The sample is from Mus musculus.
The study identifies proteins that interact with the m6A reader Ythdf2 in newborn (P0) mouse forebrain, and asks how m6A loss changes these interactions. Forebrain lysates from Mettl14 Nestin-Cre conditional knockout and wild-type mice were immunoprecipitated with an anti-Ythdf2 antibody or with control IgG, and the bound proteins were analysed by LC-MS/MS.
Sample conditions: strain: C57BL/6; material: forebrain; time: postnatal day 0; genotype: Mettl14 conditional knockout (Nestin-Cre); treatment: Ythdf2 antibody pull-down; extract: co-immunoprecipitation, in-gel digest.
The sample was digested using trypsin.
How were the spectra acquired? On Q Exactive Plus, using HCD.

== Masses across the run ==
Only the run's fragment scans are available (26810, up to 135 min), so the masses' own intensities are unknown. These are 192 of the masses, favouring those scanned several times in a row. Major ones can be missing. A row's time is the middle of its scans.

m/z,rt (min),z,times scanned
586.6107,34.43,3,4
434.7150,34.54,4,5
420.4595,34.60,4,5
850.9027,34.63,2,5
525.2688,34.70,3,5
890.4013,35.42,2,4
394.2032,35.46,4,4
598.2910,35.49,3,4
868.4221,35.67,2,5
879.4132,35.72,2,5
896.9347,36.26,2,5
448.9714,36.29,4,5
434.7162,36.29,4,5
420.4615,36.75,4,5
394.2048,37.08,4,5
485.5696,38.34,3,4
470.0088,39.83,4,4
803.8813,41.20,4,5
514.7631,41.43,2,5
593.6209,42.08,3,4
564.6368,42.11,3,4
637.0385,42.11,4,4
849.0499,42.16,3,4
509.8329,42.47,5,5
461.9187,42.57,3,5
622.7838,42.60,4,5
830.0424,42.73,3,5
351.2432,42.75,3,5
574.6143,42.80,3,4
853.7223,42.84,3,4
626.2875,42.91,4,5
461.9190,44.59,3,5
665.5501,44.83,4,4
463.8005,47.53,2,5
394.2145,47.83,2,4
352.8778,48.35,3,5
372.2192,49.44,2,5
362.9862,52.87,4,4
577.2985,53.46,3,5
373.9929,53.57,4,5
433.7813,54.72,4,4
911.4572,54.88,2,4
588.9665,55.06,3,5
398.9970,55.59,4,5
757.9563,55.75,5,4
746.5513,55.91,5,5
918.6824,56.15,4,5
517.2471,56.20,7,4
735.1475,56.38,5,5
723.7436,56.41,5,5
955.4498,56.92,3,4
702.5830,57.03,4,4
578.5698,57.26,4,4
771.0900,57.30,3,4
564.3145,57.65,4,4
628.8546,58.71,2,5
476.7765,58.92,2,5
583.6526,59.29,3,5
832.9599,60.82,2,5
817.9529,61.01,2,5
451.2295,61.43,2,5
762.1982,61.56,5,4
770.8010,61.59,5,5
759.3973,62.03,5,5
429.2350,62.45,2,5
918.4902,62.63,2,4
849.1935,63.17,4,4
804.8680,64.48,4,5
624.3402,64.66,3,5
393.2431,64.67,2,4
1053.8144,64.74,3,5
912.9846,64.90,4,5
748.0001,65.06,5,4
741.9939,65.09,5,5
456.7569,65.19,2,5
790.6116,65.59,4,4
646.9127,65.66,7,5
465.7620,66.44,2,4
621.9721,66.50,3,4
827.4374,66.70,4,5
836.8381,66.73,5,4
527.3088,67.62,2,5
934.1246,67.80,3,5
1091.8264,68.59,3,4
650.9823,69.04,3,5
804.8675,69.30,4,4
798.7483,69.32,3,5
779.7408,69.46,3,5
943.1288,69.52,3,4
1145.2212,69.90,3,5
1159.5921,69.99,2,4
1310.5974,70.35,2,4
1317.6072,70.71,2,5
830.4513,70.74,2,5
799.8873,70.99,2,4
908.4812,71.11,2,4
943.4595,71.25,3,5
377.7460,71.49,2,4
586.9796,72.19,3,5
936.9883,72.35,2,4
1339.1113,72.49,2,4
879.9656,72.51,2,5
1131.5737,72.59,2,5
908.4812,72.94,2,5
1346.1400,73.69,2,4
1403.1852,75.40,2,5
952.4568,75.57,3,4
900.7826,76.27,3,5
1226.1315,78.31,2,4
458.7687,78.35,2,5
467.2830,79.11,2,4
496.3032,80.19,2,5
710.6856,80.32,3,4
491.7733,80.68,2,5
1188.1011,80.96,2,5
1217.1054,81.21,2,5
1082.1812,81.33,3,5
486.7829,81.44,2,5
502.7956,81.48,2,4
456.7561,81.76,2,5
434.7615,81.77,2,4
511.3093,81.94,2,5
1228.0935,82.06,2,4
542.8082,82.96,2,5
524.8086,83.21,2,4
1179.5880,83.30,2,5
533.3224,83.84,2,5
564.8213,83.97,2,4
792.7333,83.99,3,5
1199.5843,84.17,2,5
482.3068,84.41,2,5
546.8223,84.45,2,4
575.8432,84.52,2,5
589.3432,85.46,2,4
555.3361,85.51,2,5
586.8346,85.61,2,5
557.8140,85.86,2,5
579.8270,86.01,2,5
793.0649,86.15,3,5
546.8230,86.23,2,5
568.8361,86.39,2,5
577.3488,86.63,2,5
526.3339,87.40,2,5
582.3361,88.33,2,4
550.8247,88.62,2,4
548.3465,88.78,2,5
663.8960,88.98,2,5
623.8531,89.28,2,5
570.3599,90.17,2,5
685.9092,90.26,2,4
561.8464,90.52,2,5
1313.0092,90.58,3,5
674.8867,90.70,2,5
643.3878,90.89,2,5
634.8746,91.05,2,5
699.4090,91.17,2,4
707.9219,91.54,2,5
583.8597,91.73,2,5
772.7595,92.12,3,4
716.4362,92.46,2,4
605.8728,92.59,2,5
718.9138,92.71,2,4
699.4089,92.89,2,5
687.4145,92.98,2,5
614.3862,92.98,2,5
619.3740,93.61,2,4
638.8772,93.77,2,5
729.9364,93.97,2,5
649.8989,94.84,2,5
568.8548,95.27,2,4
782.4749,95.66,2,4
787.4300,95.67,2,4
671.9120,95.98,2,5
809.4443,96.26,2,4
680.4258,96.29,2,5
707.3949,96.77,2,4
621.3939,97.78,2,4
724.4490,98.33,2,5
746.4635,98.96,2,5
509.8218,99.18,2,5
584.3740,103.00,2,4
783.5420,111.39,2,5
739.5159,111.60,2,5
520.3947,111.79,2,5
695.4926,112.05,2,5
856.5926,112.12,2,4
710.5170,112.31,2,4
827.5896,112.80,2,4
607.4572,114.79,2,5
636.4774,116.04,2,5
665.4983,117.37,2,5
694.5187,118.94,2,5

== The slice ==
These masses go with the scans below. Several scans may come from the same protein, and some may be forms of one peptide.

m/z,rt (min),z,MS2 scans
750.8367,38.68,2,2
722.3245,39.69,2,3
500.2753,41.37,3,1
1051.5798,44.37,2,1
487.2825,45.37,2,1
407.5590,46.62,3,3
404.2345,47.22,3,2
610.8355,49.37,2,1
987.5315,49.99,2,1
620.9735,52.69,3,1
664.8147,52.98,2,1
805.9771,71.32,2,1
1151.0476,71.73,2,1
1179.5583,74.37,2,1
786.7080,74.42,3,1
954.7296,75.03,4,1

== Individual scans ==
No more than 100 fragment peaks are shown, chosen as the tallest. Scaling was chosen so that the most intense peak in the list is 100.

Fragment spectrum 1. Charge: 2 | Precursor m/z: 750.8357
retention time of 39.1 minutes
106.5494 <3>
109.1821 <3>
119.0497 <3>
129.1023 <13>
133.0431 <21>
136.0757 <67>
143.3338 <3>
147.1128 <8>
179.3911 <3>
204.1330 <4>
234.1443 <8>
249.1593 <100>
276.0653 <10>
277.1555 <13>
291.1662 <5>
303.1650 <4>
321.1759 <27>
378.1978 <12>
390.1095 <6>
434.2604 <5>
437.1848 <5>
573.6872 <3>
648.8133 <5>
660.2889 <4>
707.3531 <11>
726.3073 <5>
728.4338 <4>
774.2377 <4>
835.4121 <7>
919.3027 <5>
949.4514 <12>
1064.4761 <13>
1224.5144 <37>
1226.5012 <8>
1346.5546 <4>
Plausible peptides:
  YIC[Carbamidomethyl]DNQD[Carbamidomethyl]TISSK	75%
Peak annotations:
ion	m/z
y1	147.11
y2	234.14
y3	321.18
y4	434.26
y6	707.35
y7	835.41
y8	949.45
y9	1064.48
y10	1224.51
b2	277.16
b3	437.18
y1-18	129.10
y3-18	303.17
y11-18^2+	660.29
a2	249.16
int C[Carbamidomethyl]D	276.07
int C[Carbamidomethyl]DN	390.11
imm C(cam)	133.04
imm Y	136.08

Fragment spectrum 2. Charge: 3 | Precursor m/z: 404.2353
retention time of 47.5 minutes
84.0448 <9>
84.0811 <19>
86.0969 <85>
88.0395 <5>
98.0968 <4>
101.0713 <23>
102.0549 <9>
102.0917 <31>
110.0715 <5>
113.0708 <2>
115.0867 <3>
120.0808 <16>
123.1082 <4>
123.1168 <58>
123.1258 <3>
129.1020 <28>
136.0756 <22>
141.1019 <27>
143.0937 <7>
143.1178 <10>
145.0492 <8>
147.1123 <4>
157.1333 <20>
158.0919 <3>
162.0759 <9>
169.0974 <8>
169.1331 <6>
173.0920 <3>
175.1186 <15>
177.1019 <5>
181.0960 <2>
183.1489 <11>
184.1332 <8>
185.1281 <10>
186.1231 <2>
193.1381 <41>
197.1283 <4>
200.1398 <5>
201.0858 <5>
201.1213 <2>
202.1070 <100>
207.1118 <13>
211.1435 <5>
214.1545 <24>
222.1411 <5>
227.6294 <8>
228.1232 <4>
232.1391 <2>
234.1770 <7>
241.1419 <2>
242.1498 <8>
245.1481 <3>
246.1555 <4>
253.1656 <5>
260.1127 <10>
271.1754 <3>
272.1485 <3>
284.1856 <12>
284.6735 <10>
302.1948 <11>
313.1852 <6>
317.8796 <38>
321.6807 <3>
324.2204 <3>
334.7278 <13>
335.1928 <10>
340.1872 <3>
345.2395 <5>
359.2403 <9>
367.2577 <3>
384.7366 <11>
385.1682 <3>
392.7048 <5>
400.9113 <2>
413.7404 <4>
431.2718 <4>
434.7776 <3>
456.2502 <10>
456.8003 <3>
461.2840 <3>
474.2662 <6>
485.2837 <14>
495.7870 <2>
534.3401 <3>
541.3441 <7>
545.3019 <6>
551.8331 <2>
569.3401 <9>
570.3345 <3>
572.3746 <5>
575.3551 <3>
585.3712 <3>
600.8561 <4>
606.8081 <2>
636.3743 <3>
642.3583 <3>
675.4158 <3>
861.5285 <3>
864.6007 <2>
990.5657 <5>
Plausible peptides:
  LRE[Carbamidomethyl]LPADLAR	70%
Peak annotations:
ion	m/z
y1	175.12
y2	246.16
y3	359.24
y4	474.27
y5	545.30
y6	642.36
y6^2+	321.68
b3	456.25
b4	569.34
y1-17	158.09
b2-17	253.17
a4	541.34
imm L/I	86.10
imm D	88.04

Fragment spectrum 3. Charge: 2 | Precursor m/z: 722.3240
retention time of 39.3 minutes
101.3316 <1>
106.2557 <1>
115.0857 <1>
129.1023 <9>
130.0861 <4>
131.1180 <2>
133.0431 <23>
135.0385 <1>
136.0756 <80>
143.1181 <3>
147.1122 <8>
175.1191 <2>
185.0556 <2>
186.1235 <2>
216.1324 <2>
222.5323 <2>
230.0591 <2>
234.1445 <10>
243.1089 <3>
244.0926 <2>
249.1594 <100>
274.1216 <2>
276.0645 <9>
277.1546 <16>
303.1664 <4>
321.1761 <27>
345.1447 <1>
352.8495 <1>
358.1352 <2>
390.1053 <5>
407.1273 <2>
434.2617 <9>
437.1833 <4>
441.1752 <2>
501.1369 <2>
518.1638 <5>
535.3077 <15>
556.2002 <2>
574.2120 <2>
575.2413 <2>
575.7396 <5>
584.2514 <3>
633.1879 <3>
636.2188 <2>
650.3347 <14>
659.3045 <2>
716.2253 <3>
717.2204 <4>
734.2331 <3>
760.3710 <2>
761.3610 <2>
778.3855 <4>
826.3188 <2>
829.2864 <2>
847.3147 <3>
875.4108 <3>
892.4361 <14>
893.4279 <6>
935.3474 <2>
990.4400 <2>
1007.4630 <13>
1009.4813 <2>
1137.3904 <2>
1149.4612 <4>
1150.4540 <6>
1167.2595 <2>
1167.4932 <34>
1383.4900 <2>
Plausible peptides:
  YIC[Carbamidomethyl]DNQDTISSK	99%
Peak annotations:
ion	m/z
y1	147.11
y2	234.14
y3	321.18
y4	434.26
y5	535.31
y6	650.33
y7	778.39
y8	892.44
y9	1007.46
y10	1167.49
y10^2+	584.25
b2	277.15
b3	437.18
y1-18	129.10
y1-17	130.09
y2-18	216.13
y3-18	303.17
y7-17	761.36
y8-17	875.41
y9-17	990.44
y10-18^2+	575.24
y10-17^2+	575.74
a2	249.16
int NQ	243.11
int QD	244.09
int IC[Carbamidomethyl]	274.12
int C[Carbamidomethyl]D	276.06
int DNQ	358.14
int C[Carbamidomethyl]DN	390.11
int C[Carbamidomethyl]DNQ	518.16
imm C(cam)	133.04
imm Y	136.08

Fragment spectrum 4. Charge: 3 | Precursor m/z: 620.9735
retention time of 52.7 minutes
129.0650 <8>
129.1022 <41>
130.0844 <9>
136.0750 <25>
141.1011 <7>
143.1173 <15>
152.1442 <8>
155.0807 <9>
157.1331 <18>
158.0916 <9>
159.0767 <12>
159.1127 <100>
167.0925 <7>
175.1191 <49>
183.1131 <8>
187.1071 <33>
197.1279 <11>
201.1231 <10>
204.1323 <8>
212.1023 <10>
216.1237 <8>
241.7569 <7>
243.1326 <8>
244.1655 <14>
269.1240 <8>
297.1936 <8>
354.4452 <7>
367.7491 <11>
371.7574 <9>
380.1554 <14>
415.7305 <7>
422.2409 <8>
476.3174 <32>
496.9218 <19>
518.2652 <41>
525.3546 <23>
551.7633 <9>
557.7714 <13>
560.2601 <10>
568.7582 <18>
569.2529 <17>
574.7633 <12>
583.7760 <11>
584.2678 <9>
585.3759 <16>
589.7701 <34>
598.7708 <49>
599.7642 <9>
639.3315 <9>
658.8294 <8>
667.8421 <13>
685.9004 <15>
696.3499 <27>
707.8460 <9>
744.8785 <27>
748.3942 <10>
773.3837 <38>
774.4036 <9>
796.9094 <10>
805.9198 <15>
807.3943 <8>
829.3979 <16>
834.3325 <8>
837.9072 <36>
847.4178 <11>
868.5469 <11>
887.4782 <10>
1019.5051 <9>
Plausible peptides:
  SVEGPGGLEPSLDEYRR	99%
Peak annotations:
ion	m/z
y1	175.12
y8^2+	518.27
y10^2+	639.33
y11^2+	667.84
y12^2+	696.35
y13^2+	744.88
y14^2+	773.38
y15^2+	837.91
b2	187.11
b7	584.27
y1-17	158.09
y11-18^2+	658.83
y15-17^2+	829.40
a2	159.11
int GPG	212.10
int GPGG	269.12
imm Y	136.08

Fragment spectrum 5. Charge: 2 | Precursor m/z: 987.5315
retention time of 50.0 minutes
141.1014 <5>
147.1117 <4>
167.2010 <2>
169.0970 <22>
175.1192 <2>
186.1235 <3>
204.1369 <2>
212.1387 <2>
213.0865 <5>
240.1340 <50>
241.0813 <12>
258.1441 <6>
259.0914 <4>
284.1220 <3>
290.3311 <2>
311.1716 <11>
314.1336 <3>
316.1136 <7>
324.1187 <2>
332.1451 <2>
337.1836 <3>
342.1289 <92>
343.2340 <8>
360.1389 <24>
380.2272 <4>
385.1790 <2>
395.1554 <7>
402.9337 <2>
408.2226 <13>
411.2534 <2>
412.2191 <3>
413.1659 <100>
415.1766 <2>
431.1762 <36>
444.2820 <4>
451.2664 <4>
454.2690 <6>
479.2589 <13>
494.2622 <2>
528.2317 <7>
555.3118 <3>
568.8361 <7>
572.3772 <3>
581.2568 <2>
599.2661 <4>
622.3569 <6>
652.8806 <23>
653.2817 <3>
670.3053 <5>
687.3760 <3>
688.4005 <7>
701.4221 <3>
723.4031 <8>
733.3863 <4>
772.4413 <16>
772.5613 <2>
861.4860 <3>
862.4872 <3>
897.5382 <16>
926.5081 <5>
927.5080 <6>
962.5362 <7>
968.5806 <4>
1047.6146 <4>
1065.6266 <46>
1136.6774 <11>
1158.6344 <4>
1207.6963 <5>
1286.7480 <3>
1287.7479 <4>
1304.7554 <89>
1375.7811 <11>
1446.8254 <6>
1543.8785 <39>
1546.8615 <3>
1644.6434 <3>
Plausible peptides:
  [Acetyl]-SETAPAAPAAPAPVEKTPVK	99%
Peak annotations:
ion	m/z
y1	147.11
y3	343.23
y4	444.28
y5	572.38
y6	701.42
y8	897.54
y9	968.58
y10	1065.63
y11	1136.68
y11^2+	568.84
y12	1207.70
y13	1304.76
y13^2+	652.88
y14	1375.78
y14^2+	688.40
y15	1446.83
y16	1543.88
y16^2+	772.44
b2	259.09
b3	360.14
b4	431.18
b5	528.23
b6	599.27
b7	670.31
y10-18	1047.61
y13-18	1286.75
b2-18	241.08
b3-18	342.13
b4-18	413.17
b6-18	581.26
a3	332.15
int AP-28	141.10
int AP	169.10
int APA	240.13
int EK	258.14
int APAA	311.17
int PAAP	337.18
int PAAPA	408.22
int PAAPAA	479.26
int PAPVE	494.26
int PVEKT	555.31
int PAPVEK	622.36
y13-18 13C	1287.75

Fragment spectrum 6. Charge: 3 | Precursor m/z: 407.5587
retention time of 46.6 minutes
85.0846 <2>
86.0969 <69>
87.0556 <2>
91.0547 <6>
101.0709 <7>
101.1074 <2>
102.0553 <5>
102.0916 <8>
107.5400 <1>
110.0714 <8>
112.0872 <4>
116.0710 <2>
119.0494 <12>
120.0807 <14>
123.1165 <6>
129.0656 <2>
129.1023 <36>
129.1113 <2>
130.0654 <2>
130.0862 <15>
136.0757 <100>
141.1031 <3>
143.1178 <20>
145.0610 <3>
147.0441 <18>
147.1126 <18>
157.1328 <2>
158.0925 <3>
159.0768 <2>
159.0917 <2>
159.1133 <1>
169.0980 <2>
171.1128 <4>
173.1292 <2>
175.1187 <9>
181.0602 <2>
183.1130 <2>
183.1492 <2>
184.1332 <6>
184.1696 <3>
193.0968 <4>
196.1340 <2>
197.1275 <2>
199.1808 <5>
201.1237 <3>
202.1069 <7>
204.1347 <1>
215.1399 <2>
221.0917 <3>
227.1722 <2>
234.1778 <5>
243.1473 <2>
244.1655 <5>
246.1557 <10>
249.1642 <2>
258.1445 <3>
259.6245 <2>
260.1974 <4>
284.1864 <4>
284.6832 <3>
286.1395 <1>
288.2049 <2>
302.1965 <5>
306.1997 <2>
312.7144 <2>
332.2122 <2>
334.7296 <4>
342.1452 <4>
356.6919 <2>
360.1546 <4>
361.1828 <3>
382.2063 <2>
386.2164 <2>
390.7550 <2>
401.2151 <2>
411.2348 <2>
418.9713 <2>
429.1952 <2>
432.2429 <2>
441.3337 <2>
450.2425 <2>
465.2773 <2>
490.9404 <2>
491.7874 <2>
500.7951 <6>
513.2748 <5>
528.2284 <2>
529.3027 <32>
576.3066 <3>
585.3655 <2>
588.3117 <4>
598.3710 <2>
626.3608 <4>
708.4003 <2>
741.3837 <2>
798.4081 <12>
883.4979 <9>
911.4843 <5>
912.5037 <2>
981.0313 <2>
Plausible peptides:
  YGAIRDID[Carbamidomethyl]LK	65%
  YGAIRD[Carbamidomethyl]IDLK	5%
Peak annotations, assuming the first:
ion	m/z
y1	147.11
y2	260.20
y3	432.24
y7^2+	465.28
y8^2+	500.80
y9^2+	529.30
b2	221.09
y1-18	129.10
y1-17	130.09
y7-17	912.50
y8-18^2+	491.79
b7-18^2+	386.22
a2	193.10
int GA-28	101.07
int GA	129.07
int ID[Carbamidomethyl]-28	258.14
int ID[Carbamidomethyl]	286.14
imm L/I	86.10
imm K	101.11
imm R-17	112.09
imm Y	136.08

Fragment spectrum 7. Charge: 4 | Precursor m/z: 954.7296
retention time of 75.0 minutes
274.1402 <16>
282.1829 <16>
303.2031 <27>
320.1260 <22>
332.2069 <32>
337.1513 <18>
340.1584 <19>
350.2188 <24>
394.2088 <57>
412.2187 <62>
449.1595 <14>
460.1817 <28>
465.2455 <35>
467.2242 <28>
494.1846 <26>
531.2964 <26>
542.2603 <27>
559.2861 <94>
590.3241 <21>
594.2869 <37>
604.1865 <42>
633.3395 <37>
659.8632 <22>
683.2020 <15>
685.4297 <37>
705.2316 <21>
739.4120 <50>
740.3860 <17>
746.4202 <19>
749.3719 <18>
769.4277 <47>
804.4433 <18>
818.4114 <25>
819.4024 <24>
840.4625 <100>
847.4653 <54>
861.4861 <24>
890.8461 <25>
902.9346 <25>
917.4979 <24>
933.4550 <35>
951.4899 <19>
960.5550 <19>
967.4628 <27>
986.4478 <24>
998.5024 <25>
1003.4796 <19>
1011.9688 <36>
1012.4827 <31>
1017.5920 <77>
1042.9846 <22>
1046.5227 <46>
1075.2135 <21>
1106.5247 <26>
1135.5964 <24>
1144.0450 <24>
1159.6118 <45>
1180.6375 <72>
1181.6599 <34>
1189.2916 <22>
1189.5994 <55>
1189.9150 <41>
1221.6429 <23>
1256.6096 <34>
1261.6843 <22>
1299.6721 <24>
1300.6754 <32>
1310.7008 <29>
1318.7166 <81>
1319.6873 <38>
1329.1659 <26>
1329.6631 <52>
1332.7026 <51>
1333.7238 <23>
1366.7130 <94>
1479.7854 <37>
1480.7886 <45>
Plausible peptides:
  HLVDEPQNLIKQNC[Carbamidomethyl]DQFEKLGEYGFQNALIVR	99%
Peak annotations:
ion	m/z
y6	685.43
y8	960.56
y9	1017.59
y10	1180.64
y12	1366.71
y13	1479.79
y14^2+	804.44
y19^2+	1144.05
y22^2+	1329.17
b3	350.22
b4	465.25
b5	594.29
b7	819.40
b8	933.46
b8^2+	467.22
b9	1046.52
b10	1159.61
b15^2+	902.93
y21-17^2+	1256.61
b3-18	332.21
int PQN	340.16
y22^2+ 13C	1329.66
y13 13C	1480.79

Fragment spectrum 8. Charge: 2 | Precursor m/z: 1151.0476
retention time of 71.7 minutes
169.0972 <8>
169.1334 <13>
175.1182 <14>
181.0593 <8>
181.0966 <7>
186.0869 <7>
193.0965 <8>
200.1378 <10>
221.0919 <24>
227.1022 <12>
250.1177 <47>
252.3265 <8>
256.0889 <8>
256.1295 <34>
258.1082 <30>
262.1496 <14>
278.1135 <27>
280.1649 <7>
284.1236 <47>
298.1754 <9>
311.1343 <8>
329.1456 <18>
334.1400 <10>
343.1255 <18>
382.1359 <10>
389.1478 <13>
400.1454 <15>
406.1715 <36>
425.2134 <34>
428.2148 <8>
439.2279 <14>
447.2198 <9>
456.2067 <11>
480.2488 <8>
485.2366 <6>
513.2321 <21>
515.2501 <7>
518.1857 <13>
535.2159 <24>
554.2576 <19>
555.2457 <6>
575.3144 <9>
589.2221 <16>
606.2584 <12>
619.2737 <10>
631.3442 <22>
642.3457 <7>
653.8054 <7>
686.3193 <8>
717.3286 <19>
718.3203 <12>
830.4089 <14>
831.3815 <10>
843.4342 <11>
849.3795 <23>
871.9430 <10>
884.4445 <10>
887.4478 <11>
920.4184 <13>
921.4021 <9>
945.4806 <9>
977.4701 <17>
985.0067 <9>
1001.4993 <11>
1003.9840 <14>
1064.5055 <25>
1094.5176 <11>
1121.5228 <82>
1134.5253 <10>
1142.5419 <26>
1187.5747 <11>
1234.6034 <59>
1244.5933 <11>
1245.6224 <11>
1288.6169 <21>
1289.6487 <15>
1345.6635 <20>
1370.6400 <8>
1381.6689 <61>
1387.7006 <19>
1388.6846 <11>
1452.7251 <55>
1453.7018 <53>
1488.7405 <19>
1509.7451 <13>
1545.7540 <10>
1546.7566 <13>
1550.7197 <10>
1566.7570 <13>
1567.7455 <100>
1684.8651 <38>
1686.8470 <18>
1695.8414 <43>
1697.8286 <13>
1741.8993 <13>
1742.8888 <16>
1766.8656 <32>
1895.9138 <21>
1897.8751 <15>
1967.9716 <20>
Plausible peptides:
  NYQEAKDAFLGSFLYEYSR	99%
Peak annotations:
ion	m/z
y1	175.12
y2	262.15
y3	425.21
y4	554.26
y5	717.33
y6	830.41
y7	977.47
y8	1064.51
y9	1121.52
y10	1234.60
y11	1381.67
y12	1452.73
y13	1567.75
y14	1695.84
y15	1766.87
y16	1895.91
b2	278.11
b3	406.17
b4	535.22
b5	606.26
b7	849.38
b8	920.42
y13-17	1550.72
y17-17^2+	1003.98
b3-17	389.15
b4-17	518.19
b5-17	589.22
b12-18^2+	653.81
b13-18	1453.70
b14-18	1566.76
a2	250.12
precursor-17^2+	1142.54
int AK	200.14
int QE	258.11
int QEA-18	311.13
int QEA	329.15
int DAF	334.14

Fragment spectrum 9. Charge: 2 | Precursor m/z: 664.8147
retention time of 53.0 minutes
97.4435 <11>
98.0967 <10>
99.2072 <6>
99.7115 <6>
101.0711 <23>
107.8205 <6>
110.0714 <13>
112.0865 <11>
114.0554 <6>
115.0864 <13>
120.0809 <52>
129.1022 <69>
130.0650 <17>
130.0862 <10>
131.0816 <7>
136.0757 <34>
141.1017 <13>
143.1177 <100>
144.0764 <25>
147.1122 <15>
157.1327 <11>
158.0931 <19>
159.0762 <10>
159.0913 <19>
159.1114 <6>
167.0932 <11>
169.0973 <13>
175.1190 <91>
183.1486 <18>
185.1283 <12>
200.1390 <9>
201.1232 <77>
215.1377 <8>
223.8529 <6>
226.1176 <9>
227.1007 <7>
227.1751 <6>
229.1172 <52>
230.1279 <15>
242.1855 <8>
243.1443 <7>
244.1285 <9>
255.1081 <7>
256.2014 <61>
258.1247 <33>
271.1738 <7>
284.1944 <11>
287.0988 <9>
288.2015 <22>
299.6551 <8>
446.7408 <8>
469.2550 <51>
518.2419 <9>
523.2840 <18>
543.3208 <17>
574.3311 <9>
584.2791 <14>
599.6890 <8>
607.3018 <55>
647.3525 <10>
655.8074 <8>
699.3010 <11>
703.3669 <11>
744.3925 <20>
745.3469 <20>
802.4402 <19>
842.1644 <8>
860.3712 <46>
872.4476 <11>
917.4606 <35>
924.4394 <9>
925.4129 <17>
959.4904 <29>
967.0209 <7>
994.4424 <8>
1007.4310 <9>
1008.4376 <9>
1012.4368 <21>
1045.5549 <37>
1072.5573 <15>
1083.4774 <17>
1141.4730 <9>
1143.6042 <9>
Plausible peptides:
  DLASSRDDFFR	99%
Peak annotations:
ion	m/z
y1	175.12
y3	469.26
y4	584.28
y5	699.30
y10^2+	607.30
b2	229.12
b7	745.35
b8	860.37
b9	1007.43
y1-17	158.09
y7-18	924.44
y7-17	925.41
y8-17	1012.44
y9-17	1083.48
a2	201.12
precursor-18^2+	655.81
imm R-17	112.09
imm F	120.08
b9 13C	1008.44
Another precursor seems to contribute: WALSQSNPSALR (2+, m/z 665.35): b2 258.12, y2 288.20, y5 543.32, y7 744.39, y9 959.49, y11 1143.60

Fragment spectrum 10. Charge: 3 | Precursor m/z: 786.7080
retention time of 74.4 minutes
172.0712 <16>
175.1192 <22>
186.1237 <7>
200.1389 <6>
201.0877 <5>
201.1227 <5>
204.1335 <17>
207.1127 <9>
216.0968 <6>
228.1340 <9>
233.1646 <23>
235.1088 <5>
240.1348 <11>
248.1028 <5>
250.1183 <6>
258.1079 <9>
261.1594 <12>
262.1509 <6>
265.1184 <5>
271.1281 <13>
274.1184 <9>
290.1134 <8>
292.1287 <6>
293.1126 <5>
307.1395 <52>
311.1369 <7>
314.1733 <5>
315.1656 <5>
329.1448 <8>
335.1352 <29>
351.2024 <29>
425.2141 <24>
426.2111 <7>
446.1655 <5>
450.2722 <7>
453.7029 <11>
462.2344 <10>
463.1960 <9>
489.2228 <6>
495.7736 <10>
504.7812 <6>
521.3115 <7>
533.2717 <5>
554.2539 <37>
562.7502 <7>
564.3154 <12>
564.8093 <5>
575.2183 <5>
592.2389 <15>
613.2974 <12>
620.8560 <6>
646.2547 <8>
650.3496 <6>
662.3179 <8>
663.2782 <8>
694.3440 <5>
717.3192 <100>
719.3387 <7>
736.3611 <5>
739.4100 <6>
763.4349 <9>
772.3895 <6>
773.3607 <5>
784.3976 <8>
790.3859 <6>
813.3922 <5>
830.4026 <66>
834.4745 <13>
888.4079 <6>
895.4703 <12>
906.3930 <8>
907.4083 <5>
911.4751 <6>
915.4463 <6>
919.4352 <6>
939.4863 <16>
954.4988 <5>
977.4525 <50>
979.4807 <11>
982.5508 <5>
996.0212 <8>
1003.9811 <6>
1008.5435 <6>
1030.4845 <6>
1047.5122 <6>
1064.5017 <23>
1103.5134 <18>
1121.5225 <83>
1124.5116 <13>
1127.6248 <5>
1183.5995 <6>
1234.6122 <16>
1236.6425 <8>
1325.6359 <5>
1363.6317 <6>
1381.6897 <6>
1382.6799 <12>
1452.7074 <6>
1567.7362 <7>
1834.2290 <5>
Against scan 8, this peptide measures about 57.02 Da heavier. The peaks in common include that scan's y5, y6, y8, y9, y10, y11, y12 and y13. Shifted by that mass: that scan's b2 to 335.14, b3 to 463.20, b4 to 592.24, b5 to 663.28, b7 to 906.39.
Plausible peptides:
  [Carbamidomethyl]-NYQEAKDAFLGSFLYEYSR	90%
Peak annotations:
ion	m/z
y1	175.12
y2	262.15
y3	425.21
y4	554.25
y5	717.32
y6	830.40
y8	1064.50
y9	1121.52
y10	1234.61
y11	1381.69
y12	1452.71
y13	1567.74
b1	172.07
b2	335.14
b3	463.20
b4	592.24
b5	663.28
b7	906.39
b7^2+	453.70
b8^2+	489.22
b9	1124.51
b9^2+	562.75
y6-17	813.39
y9-18	1103.51
y17-17^2+	1003.98
b3-17	446.17
b4-17	575.22
b5-17	646.25
b6-18	773.36
b12-18	1363.63
a2	307.14
int AK	200.14
int EA	201.09
int SF-28	207.11
int FL-28	233.16
int SF	235.11
int QE	258.11
int FL	261.16
int YE-28	265.12
int YQ	292.13
int YE	293.11
int QEA-18	311.14
int AKD	315.17
int QEA	329.14
int KDAF	462.23

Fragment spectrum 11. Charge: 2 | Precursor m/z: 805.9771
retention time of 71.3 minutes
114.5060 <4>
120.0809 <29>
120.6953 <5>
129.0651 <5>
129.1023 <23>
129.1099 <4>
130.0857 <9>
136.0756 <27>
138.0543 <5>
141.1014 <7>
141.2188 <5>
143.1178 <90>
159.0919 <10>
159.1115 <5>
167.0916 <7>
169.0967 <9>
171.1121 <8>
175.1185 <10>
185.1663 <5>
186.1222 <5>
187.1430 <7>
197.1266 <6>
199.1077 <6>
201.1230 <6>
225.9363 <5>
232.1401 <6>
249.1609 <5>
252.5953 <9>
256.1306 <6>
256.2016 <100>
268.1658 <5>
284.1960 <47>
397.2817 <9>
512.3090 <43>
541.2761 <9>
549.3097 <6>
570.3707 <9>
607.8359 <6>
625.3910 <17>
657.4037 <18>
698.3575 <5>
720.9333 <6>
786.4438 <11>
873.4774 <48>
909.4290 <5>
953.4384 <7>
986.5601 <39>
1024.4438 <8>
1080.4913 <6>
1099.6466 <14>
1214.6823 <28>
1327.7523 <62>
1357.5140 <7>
Plausible peptides:
  [Carbamidomethyl]-IILDLISESPIKGR	85%
Peak annotations:
ion	m/z
y1	175.12
y2	232.14
y5	570.37
y6	657.40
y7	786.44
y8	873.48
y9	986.56
y10	1099.65
y11	1214.68
y11^2+	607.84
y12	1327.75
b1	171.11
b2	284.20
b3	397.28
b4	512.31
b5	625.39
a1	143.12
a2	256.20
int KG	186.12
int IS	201.12

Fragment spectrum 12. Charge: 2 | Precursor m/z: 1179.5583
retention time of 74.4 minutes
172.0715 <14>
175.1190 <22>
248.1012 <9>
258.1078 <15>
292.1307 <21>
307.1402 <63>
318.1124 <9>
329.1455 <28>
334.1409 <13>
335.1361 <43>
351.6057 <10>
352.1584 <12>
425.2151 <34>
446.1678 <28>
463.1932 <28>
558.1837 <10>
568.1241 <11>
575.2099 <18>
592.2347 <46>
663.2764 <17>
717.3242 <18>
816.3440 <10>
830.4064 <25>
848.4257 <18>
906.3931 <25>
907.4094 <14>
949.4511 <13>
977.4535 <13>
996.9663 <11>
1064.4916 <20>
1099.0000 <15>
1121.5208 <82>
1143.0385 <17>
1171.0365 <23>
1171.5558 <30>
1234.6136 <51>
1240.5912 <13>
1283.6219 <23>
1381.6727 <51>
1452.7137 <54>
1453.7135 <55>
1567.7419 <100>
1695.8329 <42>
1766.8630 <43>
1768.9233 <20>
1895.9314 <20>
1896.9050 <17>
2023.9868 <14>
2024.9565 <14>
Same neutral mass as scan 10, at another charge and at about the same time. Shared peaks include scan 10's y5, y6, y8, y9, y10, y11, y12 and y13.
Plausible peptides:
  [Carbamidomethyl]-NYQEAKDAFLGSFLYEYSR	90%
Peak annotations:
ion	m/z
y1	175.12
y3	425.22
y5	717.32
y6	830.41
y7	977.45
y8	1064.49
y9	1121.52
y10	1234.61
y11	1381.67
y12	1452.71
y13	1567.74
y14	1695.83
y14^2+	848.43
y15	1766.86
y16	1895.93
y17	2023.99
b1	172.07
b2	335.14
b3	463.19
b4	592.23
b5	663.28
b7	906.39
b2-17	318.11
b3-17	446.17
b4-17	575.21
a2	307.14
precursor-17^2+	1171.04
int QE	258.11
int YQ	292.13
int QEA	329.15
int DAF	334.14
y12 13C	1453.71

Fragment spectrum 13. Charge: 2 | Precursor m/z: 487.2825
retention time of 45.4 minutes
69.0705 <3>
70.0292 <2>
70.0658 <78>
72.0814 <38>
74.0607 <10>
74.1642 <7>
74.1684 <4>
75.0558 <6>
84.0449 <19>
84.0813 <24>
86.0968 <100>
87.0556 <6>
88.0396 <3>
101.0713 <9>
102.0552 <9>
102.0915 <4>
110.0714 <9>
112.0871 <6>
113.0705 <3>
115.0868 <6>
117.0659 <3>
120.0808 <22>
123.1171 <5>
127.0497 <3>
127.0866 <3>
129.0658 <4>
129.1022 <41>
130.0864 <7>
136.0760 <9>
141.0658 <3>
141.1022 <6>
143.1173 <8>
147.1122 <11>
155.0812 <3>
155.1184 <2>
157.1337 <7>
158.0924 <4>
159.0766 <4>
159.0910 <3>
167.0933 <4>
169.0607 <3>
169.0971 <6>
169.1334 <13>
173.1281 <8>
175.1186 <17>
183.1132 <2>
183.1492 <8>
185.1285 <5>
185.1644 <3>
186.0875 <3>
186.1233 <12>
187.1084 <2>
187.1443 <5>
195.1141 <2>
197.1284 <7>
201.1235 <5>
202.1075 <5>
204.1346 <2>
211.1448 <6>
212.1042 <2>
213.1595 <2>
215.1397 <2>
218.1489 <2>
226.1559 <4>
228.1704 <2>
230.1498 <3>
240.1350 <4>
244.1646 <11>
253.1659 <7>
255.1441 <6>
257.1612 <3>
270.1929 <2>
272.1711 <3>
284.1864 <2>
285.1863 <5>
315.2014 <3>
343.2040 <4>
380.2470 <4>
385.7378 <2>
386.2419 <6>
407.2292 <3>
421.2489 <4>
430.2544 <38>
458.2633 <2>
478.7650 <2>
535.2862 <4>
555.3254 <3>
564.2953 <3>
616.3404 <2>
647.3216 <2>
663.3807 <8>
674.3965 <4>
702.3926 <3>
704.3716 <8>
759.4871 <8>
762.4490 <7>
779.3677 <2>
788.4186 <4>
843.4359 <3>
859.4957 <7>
Plausible peptides: none found

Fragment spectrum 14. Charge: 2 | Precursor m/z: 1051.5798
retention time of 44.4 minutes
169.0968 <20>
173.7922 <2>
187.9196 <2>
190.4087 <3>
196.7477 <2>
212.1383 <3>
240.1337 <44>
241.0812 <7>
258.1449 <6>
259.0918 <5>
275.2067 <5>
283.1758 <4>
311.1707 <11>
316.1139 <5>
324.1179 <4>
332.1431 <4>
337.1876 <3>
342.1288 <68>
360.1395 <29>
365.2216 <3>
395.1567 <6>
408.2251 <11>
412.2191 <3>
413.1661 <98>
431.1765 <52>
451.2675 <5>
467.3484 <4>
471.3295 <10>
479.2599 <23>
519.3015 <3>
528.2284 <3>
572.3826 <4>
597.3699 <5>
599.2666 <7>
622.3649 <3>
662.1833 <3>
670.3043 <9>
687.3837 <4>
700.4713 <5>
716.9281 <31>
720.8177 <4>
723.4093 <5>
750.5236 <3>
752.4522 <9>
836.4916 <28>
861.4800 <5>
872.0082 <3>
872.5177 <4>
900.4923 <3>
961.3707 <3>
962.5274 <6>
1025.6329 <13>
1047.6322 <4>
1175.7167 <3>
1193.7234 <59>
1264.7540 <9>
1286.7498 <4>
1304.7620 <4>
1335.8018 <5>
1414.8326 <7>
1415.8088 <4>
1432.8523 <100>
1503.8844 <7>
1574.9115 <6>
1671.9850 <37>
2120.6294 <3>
Against scan 5, this peptide measures about 128.10 Da heavier. The peaks in common include scan 5's b2, b3, b4, b5, b6 and b7. Moved by the same mass: scan 5's y1 to 275.21 (y2 here), y3 to 471.33 (y4 here), y4 to 572.38 (y5 here), y5 to 700.47 (y6 here), y8 to 1025.63 (y9 here).
Plausible peptides:
  [Acetyl]-SETAPAAPAAPAPVEKTPVKK	99%
Peak annotations:
ion	m/z
y2	275.21
y4	471.33
y5	572.38
y6	700.47
y9	1025.63
y11	1193.72
y11^2+	597.37
y12	1264.75
y13	1335.80
y14	1432.85
y14^2+	716.93
y15	1503.88
y15^2+	752.45
y16	1574.91
y17	1671.99
y17^2+	836.49
y18^2+	872.01
b2	259.09
b3	360.14
b4	431.18
b5	528.23
b6	599.27
b7	670.30
y11-18	1175.72
y14-18	1414.83
y14-17	1415.81
b2-18	241.08
b3-18	342.13
b4-18	413.17
a3	332.14
int AP	169.10
int APA	240.13
int EK	258.14
int APAA	311.17
int PAAP	337.19
int PAAPA	408.23
int PAAPAA	479.26
y18^2+ 13C	872.52

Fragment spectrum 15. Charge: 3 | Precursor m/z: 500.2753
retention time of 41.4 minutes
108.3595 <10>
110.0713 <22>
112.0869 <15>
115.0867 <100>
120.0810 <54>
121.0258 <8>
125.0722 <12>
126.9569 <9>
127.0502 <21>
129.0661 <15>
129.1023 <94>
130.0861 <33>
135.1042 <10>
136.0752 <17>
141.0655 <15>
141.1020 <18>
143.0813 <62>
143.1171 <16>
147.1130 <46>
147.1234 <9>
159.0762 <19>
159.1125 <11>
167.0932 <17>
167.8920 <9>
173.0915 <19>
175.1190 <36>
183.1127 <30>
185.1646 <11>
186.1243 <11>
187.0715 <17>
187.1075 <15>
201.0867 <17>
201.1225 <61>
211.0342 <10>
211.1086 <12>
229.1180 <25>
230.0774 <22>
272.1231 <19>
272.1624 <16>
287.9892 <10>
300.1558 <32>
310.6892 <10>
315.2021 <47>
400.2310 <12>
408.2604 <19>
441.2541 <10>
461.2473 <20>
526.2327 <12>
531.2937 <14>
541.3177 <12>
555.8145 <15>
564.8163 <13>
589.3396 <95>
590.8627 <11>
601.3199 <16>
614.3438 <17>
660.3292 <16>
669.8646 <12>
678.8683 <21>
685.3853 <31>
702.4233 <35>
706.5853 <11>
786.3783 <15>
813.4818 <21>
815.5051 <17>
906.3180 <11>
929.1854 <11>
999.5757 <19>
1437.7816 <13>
Plausible peptides:
  AAEVESVKEQLPAK	99%
Peak annotations:
ion	m/z
y1	147.11
y3	315.20
y6	685.39
y7	813.48
y9	999.58
y10^2+	564.82
y11^2+	614.34
y12^2+	678.87
b2	143.08
b3	272.12
y1-18	129.10
y1-17	130.09
y2-17	201.12
y10-18^2+	555.81
y12-18^2+	669.86
b2-18	125.07
a2	115.09
int AEV	300.16

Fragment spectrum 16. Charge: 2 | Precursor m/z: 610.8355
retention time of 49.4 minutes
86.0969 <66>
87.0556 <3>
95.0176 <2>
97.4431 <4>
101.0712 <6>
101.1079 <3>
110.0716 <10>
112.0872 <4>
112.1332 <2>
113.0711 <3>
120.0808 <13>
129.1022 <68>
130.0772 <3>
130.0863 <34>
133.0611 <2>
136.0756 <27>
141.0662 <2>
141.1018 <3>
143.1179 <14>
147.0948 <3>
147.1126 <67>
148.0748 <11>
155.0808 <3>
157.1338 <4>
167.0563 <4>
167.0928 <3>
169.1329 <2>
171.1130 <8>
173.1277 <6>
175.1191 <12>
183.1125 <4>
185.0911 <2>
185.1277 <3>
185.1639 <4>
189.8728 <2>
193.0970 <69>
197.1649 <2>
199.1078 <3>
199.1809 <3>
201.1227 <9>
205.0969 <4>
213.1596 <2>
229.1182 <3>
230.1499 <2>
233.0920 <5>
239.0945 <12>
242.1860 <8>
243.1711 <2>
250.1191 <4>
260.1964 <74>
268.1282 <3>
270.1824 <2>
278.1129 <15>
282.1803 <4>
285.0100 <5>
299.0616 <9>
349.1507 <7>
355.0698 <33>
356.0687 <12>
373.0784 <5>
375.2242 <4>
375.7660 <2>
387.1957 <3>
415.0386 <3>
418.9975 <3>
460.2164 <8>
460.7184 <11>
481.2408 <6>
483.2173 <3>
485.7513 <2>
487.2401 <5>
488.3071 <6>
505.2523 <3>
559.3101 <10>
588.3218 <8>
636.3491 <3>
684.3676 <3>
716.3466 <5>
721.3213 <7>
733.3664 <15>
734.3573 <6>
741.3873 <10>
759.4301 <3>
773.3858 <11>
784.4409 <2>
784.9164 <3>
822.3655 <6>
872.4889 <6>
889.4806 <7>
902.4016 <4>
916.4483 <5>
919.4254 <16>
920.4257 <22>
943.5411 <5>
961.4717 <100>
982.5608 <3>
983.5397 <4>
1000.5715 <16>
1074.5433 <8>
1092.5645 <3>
Plausible peptides:
  [Carbamidomethyl]-YGAIRDIDLK	90%
Peak annotations:
ion	m/z
y1	147.11
y2	260.20
y3	375.22
y4	488.31
y6	759.43
y8	943.54
y9	1000.57
b2	278.11
b3	349.15
b6	733.37
b8	961.47
b8^2+	481.24
b9	1074.54
y1-18	129.10
y1-17	130.09
y2-18	242.19
y2-17	243.17
y9-18	982.56
y9-17	983.54
a1	193.10
a2	250.12
int AI-28	157.13
int AI	185.13
int DI-28	201.12
int DI	229.12
imm L/I	86.10
imm K	101.11
imm R-17	112.09
imm Y	136.08

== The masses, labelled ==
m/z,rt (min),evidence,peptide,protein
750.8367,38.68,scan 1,YIC[Carbamidomethyl]DNQD[Carbamidomethyl]TISSK (uncertain),"ALB of Bos taurus, a contaminant, if the peptide is right"
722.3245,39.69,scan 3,YIC[Carbamidomethyl]DNQDTISSK,"ALB of Bos taurus, a contaminant"
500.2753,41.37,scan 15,AAEVESVKEQLPAK,Map4
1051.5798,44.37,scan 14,[Acetyl]-SETAPAAPAAPAPVEKTPVKK,H1-3
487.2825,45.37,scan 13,no label,-
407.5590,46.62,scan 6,YGAIRDID[Carbamidomethyl]LK (uncertain),"Srsf1, if the peptide is right"
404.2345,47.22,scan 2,LRE[Carbamidomethyl]LPADLAR (uncertain),"Lrrc47, if the peptide is right"
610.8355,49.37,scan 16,[Carbamidomethyl]-YGAIRDIDLK,Srsf1
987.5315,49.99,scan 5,[Acetyl]-SETAPAAPAAPAPVEKTPVK,H1-3
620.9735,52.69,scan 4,SVEGPGGLEPSLDEYRR,Fam171a2
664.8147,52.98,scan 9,DLASSRDDFFR,Fam171a2
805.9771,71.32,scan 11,[Carbamidomethyl]-IILDLISESPIKGR,Hnrnpk
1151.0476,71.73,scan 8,NYQEAKDAFLGSFLYEYSR,"ALB of Bos taurus, a contaminant"
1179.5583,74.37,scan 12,[Carbamidomethyl]-NYQEAKDAFLGSFLYEYSR,"ALB of Bos taurus, a contaminant"
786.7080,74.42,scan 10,[Carbamidomethyl]-NYQEAKDAFLGSFLYEYSR,"ALB of Bos taurus, a contaminant"
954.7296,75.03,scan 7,HLVDEPQNLIKQNC[Carbamidomethyl]DQFEKLGEYGFQNALIVR,"ALB of Bos taurus, a contaminant"

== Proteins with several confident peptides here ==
- Scans 3, 7, 8, 10 and 12: 3 peptides of Albumin (ALB, P02769, Bos taurus), a common contaminant. These scans cover residues 286-297, 341-359 and 402-433 of its 607 residues. Scan 1 may belong here too.
- Scans 4 and 9: 2 peptides of Protein FAM171A2 (Fam171a2, A2A699). These scans cover residues 406-416 and 445-461 of its 822 residues.
- Scans 5 and 14: 2 peptides of Histone H1.3 (H1-3, P43277). These scans cover residues 2-22 of its 221 residues.